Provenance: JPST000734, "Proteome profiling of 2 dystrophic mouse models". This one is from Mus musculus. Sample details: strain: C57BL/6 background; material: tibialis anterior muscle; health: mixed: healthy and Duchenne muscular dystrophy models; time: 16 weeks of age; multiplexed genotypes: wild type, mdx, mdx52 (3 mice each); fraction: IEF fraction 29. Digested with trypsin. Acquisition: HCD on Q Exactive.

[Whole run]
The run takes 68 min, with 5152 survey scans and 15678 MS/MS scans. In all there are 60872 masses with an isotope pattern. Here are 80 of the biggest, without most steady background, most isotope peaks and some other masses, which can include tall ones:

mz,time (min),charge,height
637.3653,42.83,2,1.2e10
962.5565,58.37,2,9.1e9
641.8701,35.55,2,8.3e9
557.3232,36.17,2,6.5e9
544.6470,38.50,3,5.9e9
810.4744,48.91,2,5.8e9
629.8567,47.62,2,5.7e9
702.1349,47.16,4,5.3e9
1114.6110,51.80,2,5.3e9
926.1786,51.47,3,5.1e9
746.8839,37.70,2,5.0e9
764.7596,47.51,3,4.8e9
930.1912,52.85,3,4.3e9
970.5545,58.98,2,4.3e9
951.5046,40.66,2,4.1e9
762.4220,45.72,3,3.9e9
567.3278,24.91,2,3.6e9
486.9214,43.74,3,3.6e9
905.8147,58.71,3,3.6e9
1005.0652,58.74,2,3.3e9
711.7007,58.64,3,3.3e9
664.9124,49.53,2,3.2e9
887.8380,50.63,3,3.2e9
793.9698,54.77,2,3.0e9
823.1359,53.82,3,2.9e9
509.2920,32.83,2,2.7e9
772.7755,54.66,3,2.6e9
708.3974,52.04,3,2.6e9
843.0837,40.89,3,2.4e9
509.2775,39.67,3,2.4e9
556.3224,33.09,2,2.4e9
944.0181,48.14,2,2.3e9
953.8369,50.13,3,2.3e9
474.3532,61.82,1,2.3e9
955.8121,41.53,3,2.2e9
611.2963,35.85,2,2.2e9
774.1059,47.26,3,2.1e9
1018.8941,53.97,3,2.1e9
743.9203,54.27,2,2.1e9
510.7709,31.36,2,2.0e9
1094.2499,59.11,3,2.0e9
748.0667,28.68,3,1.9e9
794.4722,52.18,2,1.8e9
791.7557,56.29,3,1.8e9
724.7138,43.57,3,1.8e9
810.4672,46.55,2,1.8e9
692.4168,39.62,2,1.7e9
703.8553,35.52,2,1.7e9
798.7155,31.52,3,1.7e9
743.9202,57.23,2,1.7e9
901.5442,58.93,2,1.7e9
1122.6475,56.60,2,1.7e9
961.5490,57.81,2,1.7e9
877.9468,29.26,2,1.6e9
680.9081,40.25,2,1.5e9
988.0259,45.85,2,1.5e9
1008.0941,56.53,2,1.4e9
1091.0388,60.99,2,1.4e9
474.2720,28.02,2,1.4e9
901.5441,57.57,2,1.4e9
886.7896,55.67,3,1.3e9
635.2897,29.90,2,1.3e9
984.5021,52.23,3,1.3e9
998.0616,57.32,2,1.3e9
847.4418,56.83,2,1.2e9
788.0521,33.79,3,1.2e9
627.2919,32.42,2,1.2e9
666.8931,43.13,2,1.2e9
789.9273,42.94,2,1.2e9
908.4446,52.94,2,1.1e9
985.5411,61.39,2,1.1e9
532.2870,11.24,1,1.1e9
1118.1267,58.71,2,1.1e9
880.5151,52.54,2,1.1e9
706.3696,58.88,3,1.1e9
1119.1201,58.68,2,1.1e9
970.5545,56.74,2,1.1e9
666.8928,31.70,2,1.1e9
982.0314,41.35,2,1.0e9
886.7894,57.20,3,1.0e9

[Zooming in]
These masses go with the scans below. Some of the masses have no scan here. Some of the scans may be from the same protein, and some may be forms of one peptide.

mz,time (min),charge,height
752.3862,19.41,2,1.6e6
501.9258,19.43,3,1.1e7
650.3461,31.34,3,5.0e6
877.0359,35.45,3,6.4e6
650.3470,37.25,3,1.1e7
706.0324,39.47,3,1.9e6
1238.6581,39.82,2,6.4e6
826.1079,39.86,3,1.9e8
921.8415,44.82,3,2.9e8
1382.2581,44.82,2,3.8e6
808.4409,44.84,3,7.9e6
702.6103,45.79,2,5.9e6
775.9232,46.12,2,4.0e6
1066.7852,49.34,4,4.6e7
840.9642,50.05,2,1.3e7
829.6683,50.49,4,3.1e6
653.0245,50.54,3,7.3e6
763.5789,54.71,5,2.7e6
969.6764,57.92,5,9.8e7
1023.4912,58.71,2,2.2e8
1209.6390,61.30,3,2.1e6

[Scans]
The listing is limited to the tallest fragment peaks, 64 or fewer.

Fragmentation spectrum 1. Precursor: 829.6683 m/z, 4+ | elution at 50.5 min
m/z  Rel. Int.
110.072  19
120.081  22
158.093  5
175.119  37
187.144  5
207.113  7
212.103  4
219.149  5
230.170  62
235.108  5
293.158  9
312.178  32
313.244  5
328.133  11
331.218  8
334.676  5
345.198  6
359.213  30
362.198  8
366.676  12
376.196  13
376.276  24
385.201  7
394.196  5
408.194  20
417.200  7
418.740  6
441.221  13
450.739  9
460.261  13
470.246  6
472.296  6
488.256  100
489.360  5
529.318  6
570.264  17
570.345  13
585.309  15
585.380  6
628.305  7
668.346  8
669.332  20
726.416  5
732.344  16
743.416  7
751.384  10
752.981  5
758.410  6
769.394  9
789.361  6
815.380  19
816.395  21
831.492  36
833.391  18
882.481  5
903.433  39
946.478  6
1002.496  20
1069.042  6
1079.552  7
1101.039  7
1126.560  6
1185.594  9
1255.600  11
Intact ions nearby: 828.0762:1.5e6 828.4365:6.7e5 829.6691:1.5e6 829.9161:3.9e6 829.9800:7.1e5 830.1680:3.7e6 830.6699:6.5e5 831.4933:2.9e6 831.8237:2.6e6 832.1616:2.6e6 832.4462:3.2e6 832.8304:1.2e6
Sequences that fit:
  [TMT6plex]-EEPM[Oxidation]TIPDK[TMT6plex]PNSEEEIVSFVEEHR (99%)
From: Calsequestrin-1 (Casq1, O09165)
Fragment annotation: 488.256 -> b(2), 230.170 -> cleaved tag, 903.433 -> y(7), 175.119 -> y(1), 312.178 -> y(2), 359.213 -> b(1), 120.081 -> Imm-F, 816.395 -> y(6), 1002.496 -> y(8), 669.332 -> y(5), 815.380 -> b(5)-18, 110.072 -> Imm-H, 833.391 -> b(5), 570.264 -> y(4), 732.344 -> b(4), 585.309 -> b(3), 460.261 -> a(2), 441.221 -> y(3), 570.345 -> internal-PDK[TMT6plex], 769.394 -> b(5)-64, 1185.594 -> y(18)^2, 668.346 -> b(4)-64, 331.218 -> a(1), 207.113 -> internal-SF-28, 1079.552 -> y(16)^2, 1101.039 -> b(15)^2, 946.478 -> b(6), 758.410 -> b(9)^2, 470.246 -> b(2)-18, 882.481 -> b(6)-64, 158.093 -> y(1)-17, 235.108 -> internal-SF, 212.103 -> internal-PN

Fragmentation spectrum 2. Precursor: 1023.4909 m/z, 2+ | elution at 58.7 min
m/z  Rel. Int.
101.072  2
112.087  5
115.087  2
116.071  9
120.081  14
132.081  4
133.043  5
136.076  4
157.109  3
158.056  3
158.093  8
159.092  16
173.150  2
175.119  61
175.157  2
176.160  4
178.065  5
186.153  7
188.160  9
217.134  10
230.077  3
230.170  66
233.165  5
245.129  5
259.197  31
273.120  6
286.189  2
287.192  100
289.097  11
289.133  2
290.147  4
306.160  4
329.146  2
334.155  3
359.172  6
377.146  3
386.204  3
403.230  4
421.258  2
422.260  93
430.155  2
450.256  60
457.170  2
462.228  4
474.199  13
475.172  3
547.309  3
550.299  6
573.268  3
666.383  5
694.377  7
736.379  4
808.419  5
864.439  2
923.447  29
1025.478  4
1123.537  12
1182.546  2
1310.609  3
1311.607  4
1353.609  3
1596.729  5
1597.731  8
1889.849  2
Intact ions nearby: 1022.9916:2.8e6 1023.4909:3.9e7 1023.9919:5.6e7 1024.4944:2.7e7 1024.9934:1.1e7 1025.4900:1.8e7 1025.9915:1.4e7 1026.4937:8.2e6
Sequences that fit:
  [TMT6plex]-GYPFNDVC[Carbamidomethyl]QWFIDR (99%)
From: Sarcalumenin (Srl, Q7TQ48)
Fragment annotation: 287.192 -> b(1), 422.260 -> a(2), 230.170 -> cleaved tag, 175.119 -> y(1), 450.256 -> b(2), 259.197 -> a(1), 923.447 -> b(6), 159.092 -> Imm-W, 120.081 -> Imm-F, 474.199 -> internal-PFND, 1123.537 -> y(8), 289.097 -> internal-C[Carbamidomethyl]Q, 217.134 -> internal-PF-28, 1597.731 -> y(12)+i, 158.093 -> y(1)-17, 694.377 -> b(4), 550.299 -> y(4), 273.120 -> y(2)-17, 359.172 -> internal-PFN, 666.383 -> a(4), 1596.729 -> y(12), 245.129 -> internal-PF, 808.419 -> b(5), 112.087 -> Imm-R-17, 133.043 -> Imm-C(cam), 136.076 -> Imm-Y, 736.379 -> y(5), 290.147 -> y(2), 403.230 -> y(3), 1311.607 -> b(9)+i, 306.160 -> internal-WF-28, 334.155 -> internal-WF, 1310.609 -> b(9), 230.077 -> internal-ND, 573.268 -> internal-PFNDV, 547.309 -> b(3), 157.109 -> y(1)-18, 386.204 -> y(3)-17, 377.146 -> internal-FND, 1182.546 -> b(8), 329.146 -> internal-NDV, 101.072 -> Imm-Q, 864.439 -> y(6)

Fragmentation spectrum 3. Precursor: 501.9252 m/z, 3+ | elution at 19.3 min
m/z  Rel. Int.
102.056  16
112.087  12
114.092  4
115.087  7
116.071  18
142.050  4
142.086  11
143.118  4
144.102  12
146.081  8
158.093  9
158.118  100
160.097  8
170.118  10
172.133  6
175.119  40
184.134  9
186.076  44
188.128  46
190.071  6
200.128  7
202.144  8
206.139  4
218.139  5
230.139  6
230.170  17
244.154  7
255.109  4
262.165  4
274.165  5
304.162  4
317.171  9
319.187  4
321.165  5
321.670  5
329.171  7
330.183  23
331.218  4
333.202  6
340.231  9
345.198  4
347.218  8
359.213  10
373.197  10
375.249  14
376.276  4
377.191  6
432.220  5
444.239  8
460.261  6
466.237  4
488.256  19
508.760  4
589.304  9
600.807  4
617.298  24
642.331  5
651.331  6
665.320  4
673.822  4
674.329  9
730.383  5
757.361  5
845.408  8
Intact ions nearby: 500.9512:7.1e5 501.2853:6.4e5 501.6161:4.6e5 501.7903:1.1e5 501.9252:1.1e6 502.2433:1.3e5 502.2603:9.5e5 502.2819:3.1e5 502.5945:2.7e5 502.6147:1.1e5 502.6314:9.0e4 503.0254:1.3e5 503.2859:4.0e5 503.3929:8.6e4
Sequences that fit:
  [TMT6plex]-EEELDRAQER (99%)
From: Tropomyosin alpha-1 chain (Tpm1, P58771) (or a close relative)
Fragment annotation: 175.119 -> y(1), 617.298 -> b(3), 330.183 -> y(5)^2, 488.256 -> b(2), 230.170 -> cleaved tag, 102.056 -> Imm-E, 112.087 -> Imm-R-17, 359.213 -> b(1), 158.093 -> y(1)-17, 589.304 -> a(3), 444.239 -> y(7)^2, 845.408 -> b(5), 460.261 -> a(2), 757.361 -> y(6)-17, 321.670 -> y(5)-17^2, 432.220 -> y(3), 642.331 -> y(5)-17, 730.383 -> b(4), 331.218 -> a(1), 508.760 -> y(8)^2, 304.162 -> y(2), 600.807 -> b(8)^2

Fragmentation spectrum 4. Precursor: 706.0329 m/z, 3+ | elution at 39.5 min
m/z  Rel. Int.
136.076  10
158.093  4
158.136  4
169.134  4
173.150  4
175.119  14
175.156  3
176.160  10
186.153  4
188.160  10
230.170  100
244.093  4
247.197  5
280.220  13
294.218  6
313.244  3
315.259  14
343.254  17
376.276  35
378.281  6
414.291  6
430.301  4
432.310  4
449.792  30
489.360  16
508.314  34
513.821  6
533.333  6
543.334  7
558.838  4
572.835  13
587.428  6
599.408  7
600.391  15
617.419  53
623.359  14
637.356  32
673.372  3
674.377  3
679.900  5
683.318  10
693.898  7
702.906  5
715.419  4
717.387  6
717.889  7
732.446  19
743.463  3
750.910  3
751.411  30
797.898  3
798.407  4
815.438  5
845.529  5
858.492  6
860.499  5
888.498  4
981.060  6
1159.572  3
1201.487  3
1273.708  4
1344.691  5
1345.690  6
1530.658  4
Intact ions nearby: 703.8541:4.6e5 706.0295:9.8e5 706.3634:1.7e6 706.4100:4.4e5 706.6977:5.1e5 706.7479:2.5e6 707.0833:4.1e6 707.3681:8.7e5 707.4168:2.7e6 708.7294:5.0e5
Sequences that fit: no confident match

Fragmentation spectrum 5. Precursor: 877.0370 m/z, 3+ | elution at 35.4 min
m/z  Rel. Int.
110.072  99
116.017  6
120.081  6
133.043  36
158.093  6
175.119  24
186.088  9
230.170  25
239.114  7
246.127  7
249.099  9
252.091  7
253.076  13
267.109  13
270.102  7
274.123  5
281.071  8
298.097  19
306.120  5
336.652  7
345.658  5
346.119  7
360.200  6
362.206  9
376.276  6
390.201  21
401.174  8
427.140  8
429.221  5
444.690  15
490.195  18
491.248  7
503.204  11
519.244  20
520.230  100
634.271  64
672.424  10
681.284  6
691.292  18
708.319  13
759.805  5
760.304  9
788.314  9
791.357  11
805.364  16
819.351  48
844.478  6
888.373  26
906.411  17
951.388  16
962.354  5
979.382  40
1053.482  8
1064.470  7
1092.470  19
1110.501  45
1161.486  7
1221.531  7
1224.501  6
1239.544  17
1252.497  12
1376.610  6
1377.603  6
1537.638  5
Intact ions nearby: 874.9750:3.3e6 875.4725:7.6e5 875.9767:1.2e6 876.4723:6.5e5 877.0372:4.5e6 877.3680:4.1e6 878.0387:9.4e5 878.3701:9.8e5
Sequences that fit:
  [TMT6plex]-C[Carbamidomethyl]EDGQC[Carbamidomethyl]IC[Carbamidomethyl]HEGFTGLDC[Carbamidomethyl]GQR selected as M+1 (99%)
From: Tenascin (Tnc, Q80YX1)
Fragment annotation: 520.230 -> y(4), 110.072 -> Imm-H, 634.271 -> b(3), 819.351 -> b(5), 1110.501 -> y(10), 979.382 -> b(6), 133.043 -> Imm-C(cam), 230.170 -> cleaved tag, 175.119 -> y(1), 390.201 -> b(1), 519.244 -> b(2), 1092.470 -> b(7), 298.097 -> internal-C[Carbamidomethyl]H, 691.292 -> b(4), 1239.544 -> y(11), 906.411 -> y(8), 951.388 -> a(6), 805.364 -> y(7), 267.109 -> internal-HE, 1252.497 -> b(8), 503.204 -> y(4)-17, 791.357 -> a(5), 362.206 -> a(1), 186.088 -> internal-GQ, 788.314 -> b(11)^2, 249.099 -> internal-HE-18, 760.304 -> y(13)-17^2, 1053.482 -> y(9), 427.140 -> internal-C[Carbamidomethyl]HE, 246.127 -> internal-C[Carbamidomethyl]I-28, 239.114 -> internal-HE-28, 1221.531 -> y(11)-18, 1064.470 -> a(7), 270.102 -> internal-C[Carbamidomethyl]H-28, 346.119 -> internal-GQC[Carbamidomethyl], 491.248 -> a(2), 1224.501 -> a(8), 120.081 -> Imm-F, 360.200 -> y(3), 1377.603 -> y(12)+i, 1376.610 -> y(12), 158.093 -> y(1)-17, 759.805 -> b(10)^2, 962.354 -> b(6)-17, 274.123 -> internal-C[Carbamidomethyl]I

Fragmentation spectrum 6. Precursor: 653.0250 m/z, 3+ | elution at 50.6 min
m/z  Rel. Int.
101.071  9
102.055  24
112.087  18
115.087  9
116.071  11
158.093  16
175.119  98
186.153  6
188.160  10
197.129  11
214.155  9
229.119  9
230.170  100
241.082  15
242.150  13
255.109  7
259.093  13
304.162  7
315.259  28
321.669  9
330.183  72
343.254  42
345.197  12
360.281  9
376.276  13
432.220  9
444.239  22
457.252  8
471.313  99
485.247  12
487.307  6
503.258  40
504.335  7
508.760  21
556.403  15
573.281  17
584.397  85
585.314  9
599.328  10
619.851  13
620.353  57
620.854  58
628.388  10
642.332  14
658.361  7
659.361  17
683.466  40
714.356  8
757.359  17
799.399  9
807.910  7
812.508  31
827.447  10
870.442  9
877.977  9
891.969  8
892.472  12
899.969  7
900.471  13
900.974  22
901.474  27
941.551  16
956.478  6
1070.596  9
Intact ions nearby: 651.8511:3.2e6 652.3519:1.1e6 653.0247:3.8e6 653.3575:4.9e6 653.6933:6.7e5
Relative to scan 3, the neutral mass is about 453.30 Da heavier. Shared peaks include scan 3's y(1), y(2), y(3), y(5)^2, y(7)^2 and y(8)^2. Moved by the same mass: that scan's b(1) to 812.508 (b(5) here), b(2) to 941.551 (b(6) here), b(3) to 1070.596 (b(7) here).
Sequences that fit:
  [TMT6plex]-IQLVEEELDRAQER (99%)
From: Tropomyosin alpha-1 chain (Tpm1, P58771) (or a close relative)
Fragment annotation: 230.170 -> cleaved tag, 471.313 -> b(2), 175.119 -> y(1), 584.397 -> b(3), 330.183 -> y(5)^2, 343.254 -> b(1), 683.466 -> b(4), 503.258 -> y(4), 812.508 -> b(5), 315.259 -> a(1), 102.055 -> Imm-E, 444.239 -> y(7)^2, 508.760 -> y(8)^2, 112.087 -> Imm-R-17, 659.361 -> y(5), 573.281 -> y(9)^2, 757.359 -> y(6)-17, 941.551 -> b(6), 158.093 -> y(1)-17, 556.403 -> a(3), 241.082 -> internal-EE-18, 642.332 -> y(5)-17, 259.093 -> internal-EE, 242.150 -> internal-QL, 485.247 -> y(4)-18, 892.472 -> b(13)^2+i, 1070.596 -> b(7), 229.119 -> internal-VE, 101.071 -> Imm-Q, 321.669 -> y(5)-17^2, 214.155 -> internal-QL-28, 870.442 -> y(7)-17, 799.399 -> y(13)-17^2, 432.220 -> y(3), 891.969 -> b(13)^2, 807.910 -> y(13)^2, 304.162 -> y(2)

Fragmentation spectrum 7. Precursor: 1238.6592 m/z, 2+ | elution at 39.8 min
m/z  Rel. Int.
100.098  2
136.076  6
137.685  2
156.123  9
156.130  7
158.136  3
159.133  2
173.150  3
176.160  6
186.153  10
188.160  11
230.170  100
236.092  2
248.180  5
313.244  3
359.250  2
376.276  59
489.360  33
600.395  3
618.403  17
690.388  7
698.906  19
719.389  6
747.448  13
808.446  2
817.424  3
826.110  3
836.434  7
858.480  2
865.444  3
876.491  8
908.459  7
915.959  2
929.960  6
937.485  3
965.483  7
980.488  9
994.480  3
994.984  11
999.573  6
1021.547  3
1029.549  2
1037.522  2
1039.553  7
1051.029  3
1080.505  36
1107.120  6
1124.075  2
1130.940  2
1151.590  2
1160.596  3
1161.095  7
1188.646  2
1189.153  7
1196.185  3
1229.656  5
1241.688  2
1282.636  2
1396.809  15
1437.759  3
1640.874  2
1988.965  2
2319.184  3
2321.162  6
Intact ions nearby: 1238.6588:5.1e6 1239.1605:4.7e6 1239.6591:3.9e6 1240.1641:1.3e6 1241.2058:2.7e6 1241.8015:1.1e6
Sequences that fit:
  [TMT6plex]-YSQK[Succinyl]EDK[TMT6plex]YEEEIK[TMT6plex] (90%)
From: Tropomyosin alpha-1 chain (Tpm1, P58771) (or a close relative)
Fragment annotation: 230.170 -> cleaved tag, 376.276 -> y(1), 1080.505 -> b(6), 489.360 -> y(2), 698.906 -> y(7)^2, 618.403 -> y(3), 1396.809 -> y(7), 747.448 -> y(4), 876.491 -> y(5), 1039.553 -> y(6), 836.434 -> b(4), 690.388 -> y(7)-17^2, 965.483 -> b(5), 719.389 -> b(7)^2, 929.960 -> b(10)^2, 136.076 -> Imm-Y, 1229.656 -> precursor-18^2, 937.485 -> a(5), 994.480 -> b(11)^2, 600.395 -> y(3)-18, 1437.759 -> b(7), 1051.029 -> b(12)^2, 865.444 -> b(9)^2, 1021.547 -> y(6)-18, 359.250 -> y(1)-17, 1640.874 -> y(9), 808.446 -> a(4), 858.480 -> y(5)-18

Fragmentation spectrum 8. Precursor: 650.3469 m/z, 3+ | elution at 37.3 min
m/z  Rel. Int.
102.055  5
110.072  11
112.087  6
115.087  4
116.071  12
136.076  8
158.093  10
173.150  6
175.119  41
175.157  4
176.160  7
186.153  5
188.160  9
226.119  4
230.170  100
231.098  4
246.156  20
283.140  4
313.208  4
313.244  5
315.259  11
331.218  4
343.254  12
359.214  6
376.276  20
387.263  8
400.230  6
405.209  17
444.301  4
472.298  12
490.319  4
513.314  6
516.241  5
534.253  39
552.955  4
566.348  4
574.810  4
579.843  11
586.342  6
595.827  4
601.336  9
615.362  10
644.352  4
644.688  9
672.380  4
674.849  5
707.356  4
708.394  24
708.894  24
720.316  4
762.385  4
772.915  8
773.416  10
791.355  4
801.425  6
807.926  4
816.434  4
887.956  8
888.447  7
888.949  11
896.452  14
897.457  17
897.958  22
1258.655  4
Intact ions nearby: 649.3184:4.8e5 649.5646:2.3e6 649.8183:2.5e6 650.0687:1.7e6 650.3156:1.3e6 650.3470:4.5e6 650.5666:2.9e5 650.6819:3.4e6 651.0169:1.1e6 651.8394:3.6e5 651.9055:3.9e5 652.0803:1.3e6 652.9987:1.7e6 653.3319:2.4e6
Sequences that fit:
  [TMT6plex]-LEEAEK[TMT6plex]AADESE[Methyl]R (90%)
From: Tropomyosin alpha-1 chain (Tpm1, P58771) (or a close relative)
Fragment annotation: 230.170 -> cleaved tag, 175.119 -> y(1), 534.253 -> y(4), 708.894 -> b(9)^2+i, 708.394 -> b(9)^2, 405.209 -> y(3), 472.298 -> b(2), 343.254 -> b(1), 579.843 -> b(6)^2, 315.259 -> a(1), 773.416 -> b(10)^2+i, 158.093 -> y(1)-17, 615.362 -> b(7)^2, 601.336 -> b(3), 887.956 -> b(12)^2, 772.915 -> b(10)^2, 801.425 -> b(5), 112.087 -> Imm-R-17, 516.241 -> y(4)-18, 674.849 -> y(10)^2, 102.055 -> Imm-E, 672.380 -> b(4), 791.355 -> y(7), 444.301 -> a(2), 574.810 -> y(8)^2, 720.316 -> y(6), 816.434 -> b(11)^2

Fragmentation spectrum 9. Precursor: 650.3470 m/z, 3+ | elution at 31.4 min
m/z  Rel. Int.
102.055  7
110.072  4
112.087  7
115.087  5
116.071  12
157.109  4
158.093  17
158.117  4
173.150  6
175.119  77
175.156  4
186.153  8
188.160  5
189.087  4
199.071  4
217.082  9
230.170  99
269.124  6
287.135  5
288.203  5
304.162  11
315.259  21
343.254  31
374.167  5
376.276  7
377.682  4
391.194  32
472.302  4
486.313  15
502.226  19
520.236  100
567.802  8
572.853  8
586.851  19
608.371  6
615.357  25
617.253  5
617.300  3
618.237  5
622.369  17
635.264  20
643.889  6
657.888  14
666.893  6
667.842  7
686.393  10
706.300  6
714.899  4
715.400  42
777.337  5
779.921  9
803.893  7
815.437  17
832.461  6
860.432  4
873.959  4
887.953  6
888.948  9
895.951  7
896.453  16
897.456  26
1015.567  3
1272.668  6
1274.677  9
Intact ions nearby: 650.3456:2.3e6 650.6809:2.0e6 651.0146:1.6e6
Same precursor as scan 8, but 6 min earlier. A modification may sit on another residue here, which would move the fragments between the two sites. Shared peaks include scan 8's b(1), b(12)^2 and y(1).
Sequences that fit:
  [TMT6plex]-LE[Methyl]EAEK[TMT6plex]AADESER (80%)
  [TMT6plex]-LEE[Methyl]AEK[TMT6plex]AADESER (10%)
The fragments leave the site open.
From: Tropomyosin alpha-1 chain (Tpm1, P58771) (or a close relative)
Fragment annotation, taking the likeliest candidate: 520.236 -> y(4), 230.170 -> cleaved tag, 175.119 -> y(1), 715.400 -> b(9)^2, 391.194 -> y(3), 343.254 -> b(1), 615.357 -> b(3), 315.259 -> a(1), 635.264 -> y(5), 586.851 -> b(6)^2, 502.226 -> y(4)-18, 158.093 -> y(1)-17, 815.437 -> b(5), 622.369 -> b(7)^2, 486.313 -> b(2), 657.888 -> b(8)^2, 304.162 -> y(2), 686.393 -> b(4), 217.082 -> internal-ES, 779.921 -> b(10)^2, 567.802 -> y(8)^2, 112.087 -> Imm-R-17, 102.055 -> Imm-E, 667.842 -> y(10)^2, 803.893 -> y(12)^2, 887.953 -> b(12)^2, 706.300 -> y(6), 777.337 -> y(7), 617.253 -> y(5)-18, 287.135 -> y(2)-17, 618.237 -> y(5)-17, 374.167 -> y(3)-17, 199.071 -> internal-ES-18, 189.087 -> internal-ES-28, 157.109 -> y(1)-18

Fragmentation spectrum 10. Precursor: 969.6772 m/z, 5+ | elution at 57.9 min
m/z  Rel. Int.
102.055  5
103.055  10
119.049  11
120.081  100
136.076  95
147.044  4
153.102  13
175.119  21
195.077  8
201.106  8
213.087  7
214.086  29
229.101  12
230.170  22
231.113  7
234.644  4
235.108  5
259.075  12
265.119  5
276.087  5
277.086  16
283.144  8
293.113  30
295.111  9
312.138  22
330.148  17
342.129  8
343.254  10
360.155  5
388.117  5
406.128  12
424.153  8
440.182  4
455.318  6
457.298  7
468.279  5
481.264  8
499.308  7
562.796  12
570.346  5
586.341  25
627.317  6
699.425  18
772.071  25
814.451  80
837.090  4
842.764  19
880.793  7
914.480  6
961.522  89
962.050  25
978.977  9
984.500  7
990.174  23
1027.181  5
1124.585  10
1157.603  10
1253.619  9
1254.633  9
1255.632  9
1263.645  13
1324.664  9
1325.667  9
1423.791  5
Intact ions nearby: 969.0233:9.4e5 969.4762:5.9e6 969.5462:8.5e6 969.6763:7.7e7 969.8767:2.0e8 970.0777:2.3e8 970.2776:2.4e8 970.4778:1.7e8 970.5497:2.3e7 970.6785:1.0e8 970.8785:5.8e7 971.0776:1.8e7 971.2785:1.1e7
Sequences that fit:
  [TMT6plex]-LNEIDFYEAFM[Oxidation]EEPMTIPDK[TMT6plex]PNSEEEIVSFVEEHRR (45%)
  [TMT6plex]-LNEIDFYEAFMEEPM[Oxidation]TIPDK[TMT6plex]PNSEEEIVSFVEEHRR (45%)
The fragments leave the site open.
From: Calsequestrin-1 (Casq1, O09165)
Fragment annotation, taking the likeliest candidate: 120.081 -> Imm-F, 136.076 -> Imm-Y, 961.522 -> b(6), 814.451 -> b(5), 293.113 -> internal-YE, 586.341 -> b(3), 772.071 -> y(17)^3, 990.174 -> y(23)^3, 312.138 -> internal-PMT-18, 230.170 -> cleaved tag, 175.119 -> y(1), 842.764 -> y(19)^3, 699.425 -> b(4), 330.148 -> internal-PMT, 277.086 -> internal-M[Oxidation]E, 1263.645 -> y(19)^2, 406.128 -> internal-M[Oxidation]EE, 259.075 -> internal-M[Oxidation]E-18, 229.101 -> internal-PM, 1124.585 -> b(7), 1157.603 -> y(17)^2, 343.254 -> b(1), 1325.667 -> b(9)+i, 1324.664 -> b(9), 295.111 -> internal-FM[Oxidation], 1254.633 -> y(19)-18^2, 978.977 -> y(16)^2, 1253.619 -> b(8), 201.106 -> internal-PM-28, 424.153 -> internal-FM[Oxidation]E, 213.087 -> internal-PD, 457.298 -> b(2), 455.318 -> internal-K[TMT6plex]P, 102.055 -> Imm-E, 265.119 -> internal-YE-28, 388.117 -> internal-M[Oxidation]EE-18, 570.346 -> internal-PDK[TMT6plex], 468.279 -> y(3), 235.108 -> internal-SF, 234.644 -> y(3)^2, 440.182 -> internal-FYE

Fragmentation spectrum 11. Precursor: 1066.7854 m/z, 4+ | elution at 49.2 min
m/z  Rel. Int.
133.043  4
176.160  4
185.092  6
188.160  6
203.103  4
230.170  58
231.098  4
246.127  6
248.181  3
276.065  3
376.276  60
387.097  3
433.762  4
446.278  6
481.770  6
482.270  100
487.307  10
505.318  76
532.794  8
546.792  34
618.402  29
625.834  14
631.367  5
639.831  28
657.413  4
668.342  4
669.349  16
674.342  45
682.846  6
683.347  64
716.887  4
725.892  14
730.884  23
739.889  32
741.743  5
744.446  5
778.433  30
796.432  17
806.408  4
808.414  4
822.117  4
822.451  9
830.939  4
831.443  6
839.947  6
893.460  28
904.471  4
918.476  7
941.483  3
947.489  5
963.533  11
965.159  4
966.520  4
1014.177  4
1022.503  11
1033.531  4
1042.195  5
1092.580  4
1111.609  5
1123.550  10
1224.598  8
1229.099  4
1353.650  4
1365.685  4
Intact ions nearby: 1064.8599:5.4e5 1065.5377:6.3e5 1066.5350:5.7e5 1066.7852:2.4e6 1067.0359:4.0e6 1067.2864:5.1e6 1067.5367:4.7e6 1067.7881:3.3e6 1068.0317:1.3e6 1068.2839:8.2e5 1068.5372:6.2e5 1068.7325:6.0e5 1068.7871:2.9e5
Sequences that fit:
  [TMT6plex]-TK[TMT6plex]C[Carbamidomethyl]DEWSIISEGK[TMT6plex]IEC[Carbamidomethyl]ESAETTEDC[Carbamidomethyl]IEK[TMT6plex] (99%)
From: Serotransferrin (Tf, Q921I1)
Fragment annotation: 482.270 -> b(4)^2, 505.318 -> y(2), 683.347 -> b(7)^2, 376.276 -> y(1), 230.170 -> cleaved tag, 674.342 -> b(7)-18^2, 546.792 -> b(5)^2, 739.889 -> b(8)^2, 778.433 -> y(4), 618.402 -> y(3), 893.460 -> y(5), 639.831 -> b(6)^2, 730.884 -> b(8)-18^2, 796.432 -> b(9)^2, 963.533 -> b(4), 1022.503 -> y(6), 1123.550 -> y(7), 487.307 -> y(2)-18, 822.451 -> b(15)^3+i, 1224.598 -> y(8), 918.476 -> b(17)^3, 185.092 -> internal-TT-18, 839.947 -> b(10)^2, 831.443 -> b(10)-18^2+i, 947.489 -> b(18)^3, 1111.609 -> b(13)^2, 1365.685 -> b(7), 904.471 -> b(11)^2, 231.098 -> internal-ET, 822.117 -> b(15)^3, 1092.580 -> b(5), 133.043 -> Imm-C(cam), 830.939 -> b(10)-18^2, 203.103 -> internal-TT, 1229.099 -> y(17)^2, 1353.650 -> y(9), 657.413 -> internal-EGK[TMT6plex]I, 1014.177 -> b(20)^3, 276.065 -> internal-C[Carbamidomethyl]D

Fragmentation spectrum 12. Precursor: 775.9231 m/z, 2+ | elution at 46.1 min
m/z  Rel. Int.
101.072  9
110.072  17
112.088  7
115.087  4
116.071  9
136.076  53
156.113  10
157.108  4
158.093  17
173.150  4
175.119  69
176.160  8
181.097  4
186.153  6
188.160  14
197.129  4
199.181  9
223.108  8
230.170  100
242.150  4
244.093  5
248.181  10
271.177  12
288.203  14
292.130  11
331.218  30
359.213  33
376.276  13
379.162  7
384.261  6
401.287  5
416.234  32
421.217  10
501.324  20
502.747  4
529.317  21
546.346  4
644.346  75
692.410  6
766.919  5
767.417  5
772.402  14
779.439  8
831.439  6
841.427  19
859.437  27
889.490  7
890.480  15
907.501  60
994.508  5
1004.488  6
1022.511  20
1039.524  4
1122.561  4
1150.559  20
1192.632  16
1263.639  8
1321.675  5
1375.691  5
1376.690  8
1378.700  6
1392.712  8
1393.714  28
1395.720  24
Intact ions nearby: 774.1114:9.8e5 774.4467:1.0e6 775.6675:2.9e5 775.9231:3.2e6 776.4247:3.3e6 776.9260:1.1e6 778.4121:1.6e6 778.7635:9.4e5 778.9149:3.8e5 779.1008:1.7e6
Sequences that fit:
  [TMT6plex]-EGIDQSYQLLR (99%)
From: F-box only protein 21 (Fbxo21, Q8VDH1)
Fragment annotation: 230.170 -> cleaved tag, 644.346 -> b(4), 175.119 -> y(1), 907.501 -> y(7), 136.076 -> Imm-Y, 359.213 -> b(1), 416.234 -> b(2), 331.218 -> a(1), 859.437 -> b(6), 529.317 -> b(3), 1150.559 -> b(8), 501.324 -> a(3), 841.427 -> b(6)-18, 158.093 -> y(1)-17, 1192.632 -> y(10), 890.480 -> y(7)-17, 288.203 -> y(2), 772.402 -> b(5), 271.177 -> y(2)-17, 292.130 -> internal-YQ, 101.072 -> Imm-Q, 779.439 -> y(6), 1263.639 -> b(9), 112.088 -> Imm-R-17, 889.490 -> y(7)-18, 379.162 -> internal-QSY, 384.261 -> y(3)-17, 1004.488 -> b(7)-18, 831.439 -> a(6), 692.410 -> y(5), 244.093 -> internal-DQ, 767.417 -> precursor-18^2+i, 401.287 -> y(3), 766.919 -> precursor-18^2, 157.108 -> y(1)-18, 242.150 -> internal-QL, 1122.561 -> a(8)

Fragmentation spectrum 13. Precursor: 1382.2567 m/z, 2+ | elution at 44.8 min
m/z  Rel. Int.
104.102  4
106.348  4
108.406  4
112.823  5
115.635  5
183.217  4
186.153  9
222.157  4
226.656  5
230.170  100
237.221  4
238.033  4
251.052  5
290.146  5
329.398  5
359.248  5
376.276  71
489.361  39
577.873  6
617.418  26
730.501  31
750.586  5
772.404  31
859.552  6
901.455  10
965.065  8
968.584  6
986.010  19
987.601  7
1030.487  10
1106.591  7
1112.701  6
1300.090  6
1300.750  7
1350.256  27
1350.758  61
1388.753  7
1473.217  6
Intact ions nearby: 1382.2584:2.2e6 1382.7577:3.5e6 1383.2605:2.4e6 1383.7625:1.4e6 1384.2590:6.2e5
Sequences that fit:
  [TMT6plex]-AQK[Succinyl]DEEK[TMT6plex]M[Oxidation]EIQEIQLK[TMT6plex] (90%)
From: Tropomyosin alpha-1 chain (Tpm1, P58771)
Fragment annotation: 230.170 -> cleaved tag, 376.276 -> y(1), 1350.758 -> precursor-64^2+i, 489.361 -> y(2), 772.404 -> b(4), 730.501 -> y(4), 1350.256 -> precursor-64^2, 617.418 -> y(3), 1030.487 -> b(6), 901.455 -> b(5), 987.601 -> y(6), 859.552 -> y(5), 359.248 -> y(1)-17

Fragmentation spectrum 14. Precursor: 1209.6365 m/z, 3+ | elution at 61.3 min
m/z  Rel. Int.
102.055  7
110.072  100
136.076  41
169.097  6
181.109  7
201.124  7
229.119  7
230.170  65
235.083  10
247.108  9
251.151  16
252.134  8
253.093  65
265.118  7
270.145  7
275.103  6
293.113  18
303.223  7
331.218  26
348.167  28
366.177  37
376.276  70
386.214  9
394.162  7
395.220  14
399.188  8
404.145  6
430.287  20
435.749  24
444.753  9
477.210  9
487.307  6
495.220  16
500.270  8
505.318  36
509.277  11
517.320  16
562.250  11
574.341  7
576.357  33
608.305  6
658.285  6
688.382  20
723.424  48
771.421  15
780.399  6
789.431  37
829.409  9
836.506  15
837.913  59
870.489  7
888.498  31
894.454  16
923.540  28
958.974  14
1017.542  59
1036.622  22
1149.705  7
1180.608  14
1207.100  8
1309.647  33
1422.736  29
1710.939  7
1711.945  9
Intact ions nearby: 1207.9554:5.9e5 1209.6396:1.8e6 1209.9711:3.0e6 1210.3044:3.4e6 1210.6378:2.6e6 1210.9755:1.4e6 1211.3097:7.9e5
Sequences that fit:
  [TMT6plex]-TVSGNTVEYELHDLEPATEYILSIFAEK[TMT6plex] (99%)
From: Tenascin (Tnc, Q80YX1)
Fragment annotation: 110.072 -> Imm-H, 376.276 -> y(1), 253.093 -> internal-HD, 230.170 -> cleaved tag, 1017.542 -> b(8), 837.913 -> b(13)^2, 723.424 -> y(4), 136.076 -> Imm-Y, 366.177 -> internal-LHD, 789.431 -> b(6), 505.318 -> y(2), 576.357 -> y(3), 1309.647 -> b(10), 888.498 -> b(7), 1422.736 -> b(11), 923.540 -> y(6), 331.218 -> b(1), 1036.622 -> y(7), 430.287 -> b(2), 688.382 -> b(5), 293.113 -> internal-EY, 251.151 -> internal-LH, 894.454 -> b(14)^2, 495.220 -> internal-ELHD, 517.320 -> b(3), 771.421 -> b(6)-18, 836.506 -> y(5), 1180.608 -> b(9), 958.974 -> b(15)^2, 562.250 -> internal-PATEY, 1711.945 -> y(13)+i, 252.134 -> internal-PAT-18, 399.188 -> internal-EPAT, 270.145 -> internal-PAT, 1710.939 -> y(13), 574.341 -> b(4), 229.119 -> internal-VE, 1149.705 -> y(8), 303.223 -> a(1), 265.118 -> internal-EY-28, 394.162 -> internal-TEY, 870.489 -> b(7)-18, 102.055 -> Imm-E, 201.124 -> internal-TV, 169.097 -> internal-PA, 780.399 -> b(12)^2, 487.307 -> y(2)-18, 275.103 -> internal-EY-18

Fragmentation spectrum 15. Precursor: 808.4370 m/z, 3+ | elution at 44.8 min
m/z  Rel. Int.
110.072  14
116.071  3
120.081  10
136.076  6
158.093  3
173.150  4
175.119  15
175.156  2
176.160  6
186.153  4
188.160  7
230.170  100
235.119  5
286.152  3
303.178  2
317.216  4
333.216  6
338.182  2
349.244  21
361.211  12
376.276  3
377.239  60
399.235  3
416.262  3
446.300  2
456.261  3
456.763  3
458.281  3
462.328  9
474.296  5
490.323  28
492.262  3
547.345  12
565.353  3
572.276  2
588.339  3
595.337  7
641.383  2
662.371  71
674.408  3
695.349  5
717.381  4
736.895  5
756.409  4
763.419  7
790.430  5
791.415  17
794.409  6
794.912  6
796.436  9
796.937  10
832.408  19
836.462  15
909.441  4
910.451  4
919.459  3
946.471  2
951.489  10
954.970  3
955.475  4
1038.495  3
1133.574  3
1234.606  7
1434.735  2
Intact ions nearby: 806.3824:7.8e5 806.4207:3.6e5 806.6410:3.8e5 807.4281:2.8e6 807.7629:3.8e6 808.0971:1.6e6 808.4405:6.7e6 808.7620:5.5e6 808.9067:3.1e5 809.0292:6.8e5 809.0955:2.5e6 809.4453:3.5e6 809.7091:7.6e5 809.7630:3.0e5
Sequences that fit:
  [TMT6plex]-MLNEDK[TMT6plex]PADDYSAVLQR (90%)
From: Sarcalumenin (Srl, Q7TQ48)
Fragment annotation: 230.170 -> cleaved tag, 832.408 -> b(5), 836.462 -> y(7), 175.119 -> y(1), 361.211 -> b(1), 796.937 -> y(12)^2+i, 951.489 -> y(8), 796.436 -> y(12)^2, 595.337 -> b(6)^2, 1234.606 -> y(11), 794.912 -> b(10)^2+i, 136.076 -> Imm-Y, 333.216 -> a(1), 794.409 -> b(10)^2, 736.895 -> b(9)^2, 474.296 -> b(2), 910.451 -> b(12)-18^2, 717.381 -> b(4), 955.475 -> b(13)^2+i, 158.093 -> y(1)-17, 286.152 -> y(2)-17, 588.339 -> b(3), 919.459 -> b(12)^2, 399.235 -> y(3)-17, 416.262 -> y(3), 954.970 -> b(13)^2, 303.178 -> y(2), 946.471 -> b(13)-17^2, 641.383 -> internal-DK[TMT6plex]PA, 446.300 -> a(2)

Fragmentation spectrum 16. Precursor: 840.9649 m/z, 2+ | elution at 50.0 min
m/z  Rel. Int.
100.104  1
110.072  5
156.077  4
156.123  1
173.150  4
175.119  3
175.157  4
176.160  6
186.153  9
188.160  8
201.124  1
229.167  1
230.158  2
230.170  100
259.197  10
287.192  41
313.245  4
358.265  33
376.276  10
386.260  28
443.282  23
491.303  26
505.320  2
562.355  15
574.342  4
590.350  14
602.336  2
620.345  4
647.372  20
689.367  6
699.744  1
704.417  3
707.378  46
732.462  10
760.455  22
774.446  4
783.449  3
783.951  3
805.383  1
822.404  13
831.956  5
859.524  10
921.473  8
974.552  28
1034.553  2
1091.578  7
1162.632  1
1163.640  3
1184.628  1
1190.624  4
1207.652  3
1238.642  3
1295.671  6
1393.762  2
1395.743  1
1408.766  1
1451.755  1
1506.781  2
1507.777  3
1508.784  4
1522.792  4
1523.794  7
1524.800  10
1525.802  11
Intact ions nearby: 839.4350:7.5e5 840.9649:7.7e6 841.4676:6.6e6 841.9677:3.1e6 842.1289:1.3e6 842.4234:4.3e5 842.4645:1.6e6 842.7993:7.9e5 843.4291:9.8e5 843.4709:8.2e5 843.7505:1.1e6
Sequences that fit:
  [TMT6plex]-GVGFGLVDSEK[TMT6plex]D (99%)
From: Calsequestrin-1 (Casq1, O09165)
Fragment annotation: 230.170 -> cleaved tag, 707.378 -> y(4), 287.192 -> b(1), 358.265 -> a(2), 974.552 -> b(8), 386.260 -> b(2), 491.303 -> y(2), 443.282 -> b(3), 760.455 -> b(6), 647.372 -> b(5), 562.355 -> a(4), 590.350 -> b(4), 822.404 -> y(5), 859.524 -> b(7), 732.462 -> a(6), 259.197 -> a(1), 921.473 -> y(6), 1091.578 -> y(8), 689.367 -> y(4)-18, 1295.671 -> y(10), 831.956 -> precursor-18^2, 574.342 -> internal-SEK[TMT6plex], 774.446 -> b(11)^2, 620.345 -> y(3), 1190.624 -> b(10), 1238.642 -> y(9), 1034.553 -> y(7), 602.336 -> y(3)-18, 805.383 -> y(5)-17, 1162.632 -> a(10)

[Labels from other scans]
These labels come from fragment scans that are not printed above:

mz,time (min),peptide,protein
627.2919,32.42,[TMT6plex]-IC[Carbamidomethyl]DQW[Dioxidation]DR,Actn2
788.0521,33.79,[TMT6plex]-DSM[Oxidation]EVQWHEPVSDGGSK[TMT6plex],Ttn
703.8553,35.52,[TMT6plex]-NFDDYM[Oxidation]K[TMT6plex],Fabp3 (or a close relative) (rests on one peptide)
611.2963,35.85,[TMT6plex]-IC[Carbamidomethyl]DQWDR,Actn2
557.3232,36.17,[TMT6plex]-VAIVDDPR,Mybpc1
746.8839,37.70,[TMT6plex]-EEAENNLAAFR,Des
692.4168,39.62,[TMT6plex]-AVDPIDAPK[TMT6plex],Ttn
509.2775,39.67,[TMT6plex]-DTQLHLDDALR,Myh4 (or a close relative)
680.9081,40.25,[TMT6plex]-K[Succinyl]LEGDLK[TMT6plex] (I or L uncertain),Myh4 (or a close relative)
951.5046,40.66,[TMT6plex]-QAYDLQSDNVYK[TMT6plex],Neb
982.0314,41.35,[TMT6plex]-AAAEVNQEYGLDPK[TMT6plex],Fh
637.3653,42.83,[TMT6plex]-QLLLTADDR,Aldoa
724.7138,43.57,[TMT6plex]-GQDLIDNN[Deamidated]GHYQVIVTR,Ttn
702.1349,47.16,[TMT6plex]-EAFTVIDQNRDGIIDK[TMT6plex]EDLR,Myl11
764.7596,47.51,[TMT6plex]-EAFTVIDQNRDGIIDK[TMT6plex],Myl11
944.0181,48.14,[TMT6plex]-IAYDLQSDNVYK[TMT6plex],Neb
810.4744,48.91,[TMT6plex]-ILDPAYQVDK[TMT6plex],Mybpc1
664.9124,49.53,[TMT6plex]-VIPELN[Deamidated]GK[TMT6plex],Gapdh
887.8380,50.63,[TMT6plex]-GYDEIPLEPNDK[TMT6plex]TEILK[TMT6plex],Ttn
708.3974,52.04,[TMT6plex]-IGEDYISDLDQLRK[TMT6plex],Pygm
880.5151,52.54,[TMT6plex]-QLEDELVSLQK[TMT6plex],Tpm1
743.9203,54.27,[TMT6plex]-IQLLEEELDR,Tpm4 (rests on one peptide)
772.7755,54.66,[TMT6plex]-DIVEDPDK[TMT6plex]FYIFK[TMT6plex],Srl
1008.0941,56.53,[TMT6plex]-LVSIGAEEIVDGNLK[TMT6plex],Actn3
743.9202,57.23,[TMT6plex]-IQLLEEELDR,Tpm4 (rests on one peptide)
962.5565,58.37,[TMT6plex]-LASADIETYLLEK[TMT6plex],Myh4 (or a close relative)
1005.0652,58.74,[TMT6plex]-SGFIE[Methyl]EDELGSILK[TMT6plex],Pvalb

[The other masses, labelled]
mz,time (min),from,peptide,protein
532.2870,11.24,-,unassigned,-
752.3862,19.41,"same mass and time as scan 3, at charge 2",[TMT6plex]-EEELDRAQER,Tpm1 (or a close relative)
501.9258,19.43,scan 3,[TMT6plex]-EEELDRAQER,Tpm1 (or a close relative)
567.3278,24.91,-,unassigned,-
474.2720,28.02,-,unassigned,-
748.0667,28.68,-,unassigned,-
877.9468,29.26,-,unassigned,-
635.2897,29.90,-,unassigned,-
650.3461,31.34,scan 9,[TMT6plex]-LE[Methyl]EAEK[TMT6plex]AADESER (site uncertain),Tpm1 (or a close relative)
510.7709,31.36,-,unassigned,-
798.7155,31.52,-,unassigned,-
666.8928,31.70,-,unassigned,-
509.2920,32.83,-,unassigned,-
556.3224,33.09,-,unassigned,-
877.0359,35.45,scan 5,[TMT6plex]-C[Carbamidomethyl]EDGQC[Carbamidomethyl]IC[Carbamidomethyl]HEGFTGLDC[Carbamidomethyl]GQR selected as M+1,Tnc
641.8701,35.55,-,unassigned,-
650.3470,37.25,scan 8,[TMT6plex]-LEEAEK[TMT6plex]AADESE[Methyl]R,Tpm1 (or a close relative)
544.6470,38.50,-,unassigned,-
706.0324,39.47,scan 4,unassigned,-
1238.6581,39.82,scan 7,[TMT6plex]-YSQK[Succinyl]EDK[TMT6plex]YEEEIK[TMT6plex],Tpm1 (or a close relative)
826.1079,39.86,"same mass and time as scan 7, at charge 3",[TMT6plex]-YSQK[Succinyl]EDK[TMT6plex]YEEEIK[TMT6plex],Tpm1 (or a close relative)
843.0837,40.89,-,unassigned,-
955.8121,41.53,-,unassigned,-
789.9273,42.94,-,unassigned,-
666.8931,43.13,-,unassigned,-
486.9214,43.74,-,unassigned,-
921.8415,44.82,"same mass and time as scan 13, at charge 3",[TMT6plex]-AQK[Succinyl]DEEK[TMT6plex]M[Oxidation]EIQEIQLK[TMT6plex],Tpm1
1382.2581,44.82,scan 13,[TMT6plex]-AQK[Succinyl]DEEK[TMT6plex]M[Oxidation]EIQEIQLK[TMT6plex],Tpm1
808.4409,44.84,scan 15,[TMT6plex]-MLNEDK[TMT6plex]PADDYSAVLQR,Srl
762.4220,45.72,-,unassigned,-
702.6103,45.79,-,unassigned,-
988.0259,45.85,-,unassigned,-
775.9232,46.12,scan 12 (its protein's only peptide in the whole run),[TMT6plex]-EGIDQSYQLLR,Fbxo21 (rests on one peptide)
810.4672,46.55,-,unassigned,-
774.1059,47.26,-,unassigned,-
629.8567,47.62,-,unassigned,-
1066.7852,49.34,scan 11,[TMT6plex]-TK[TMT6plex]C[Carbamidomethyl]DEWSIISEGK[TMT6plex]IEC[Carbamidomethyl]ESAETTEDC[Carbamidomethyl]IEK[TMT6plex],Tf
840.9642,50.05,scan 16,[TMT6plex]-GVGFGLVDSEK[TMT6plex]D,Casq1
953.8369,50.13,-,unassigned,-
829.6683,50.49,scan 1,[TMT6plex]-EEPM[Oxidation]TIPDK[TMT6plex]PNSEEEIVSFVEEHR,Casq1
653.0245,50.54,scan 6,[TMT6plex]-IQLVEEELDRAQER,Tpm1 (or a close relative)
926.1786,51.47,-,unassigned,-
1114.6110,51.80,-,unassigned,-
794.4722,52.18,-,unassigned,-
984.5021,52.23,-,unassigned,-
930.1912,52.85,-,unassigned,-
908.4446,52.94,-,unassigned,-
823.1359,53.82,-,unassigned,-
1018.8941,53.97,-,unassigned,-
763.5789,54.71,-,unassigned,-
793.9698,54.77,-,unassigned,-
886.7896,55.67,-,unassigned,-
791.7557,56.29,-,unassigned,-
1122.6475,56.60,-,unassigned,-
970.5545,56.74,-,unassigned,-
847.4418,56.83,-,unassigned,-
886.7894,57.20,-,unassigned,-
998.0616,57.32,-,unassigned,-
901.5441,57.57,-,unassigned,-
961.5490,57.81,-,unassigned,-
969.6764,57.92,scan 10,[TMT6plex]-LNEIDFYEAFM[Oxidation]EEPMTIPDK[TMT6plex]PNSEEEIVSFVEEHRR (site uncertain),Casq1
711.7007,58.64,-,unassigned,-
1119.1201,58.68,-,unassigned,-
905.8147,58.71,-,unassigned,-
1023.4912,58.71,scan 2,[TMT6plex]-GYPFNDVC[Carbamidomethyl]QWFIDR,Srl
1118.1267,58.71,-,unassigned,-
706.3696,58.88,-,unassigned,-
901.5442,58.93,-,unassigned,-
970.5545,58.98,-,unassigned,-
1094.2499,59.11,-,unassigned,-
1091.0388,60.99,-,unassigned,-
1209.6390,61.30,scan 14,[TMT6plex]-TVSGNTVEYELHDLEPATEYILSIFAEK[TMT6plex],Tnc
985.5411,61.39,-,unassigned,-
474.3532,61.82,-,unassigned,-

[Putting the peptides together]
- Scans 1, 10 and 16: 3 peptides of Calsequestrin-1 (Casq1, O09165). These scans cover residues 103-114 and 226-261 of its 405 residues.
- Scans 2 and 15: 2 peptides of Sarcalumenin (Srl, Q7TQ48). These scans cover residues 42-58 and 203-216 of its 472 residues.
- Scans 3, 6, 7, 8, 9 and 13: 5 peptides of Tropomyosin alpha-1 chain (Tpm1, P58771). These scans cover residues 92-105, 113-125, 134-149 and 214-226 of its 284 residues. 4 of the peptides could also come from a close relative.
- Scans 5 and 14: 2 peptides of Tenascin (Tnc, Q80YX1). These scans cover residues 573-592 and 1753-1780 of its 2110 residues.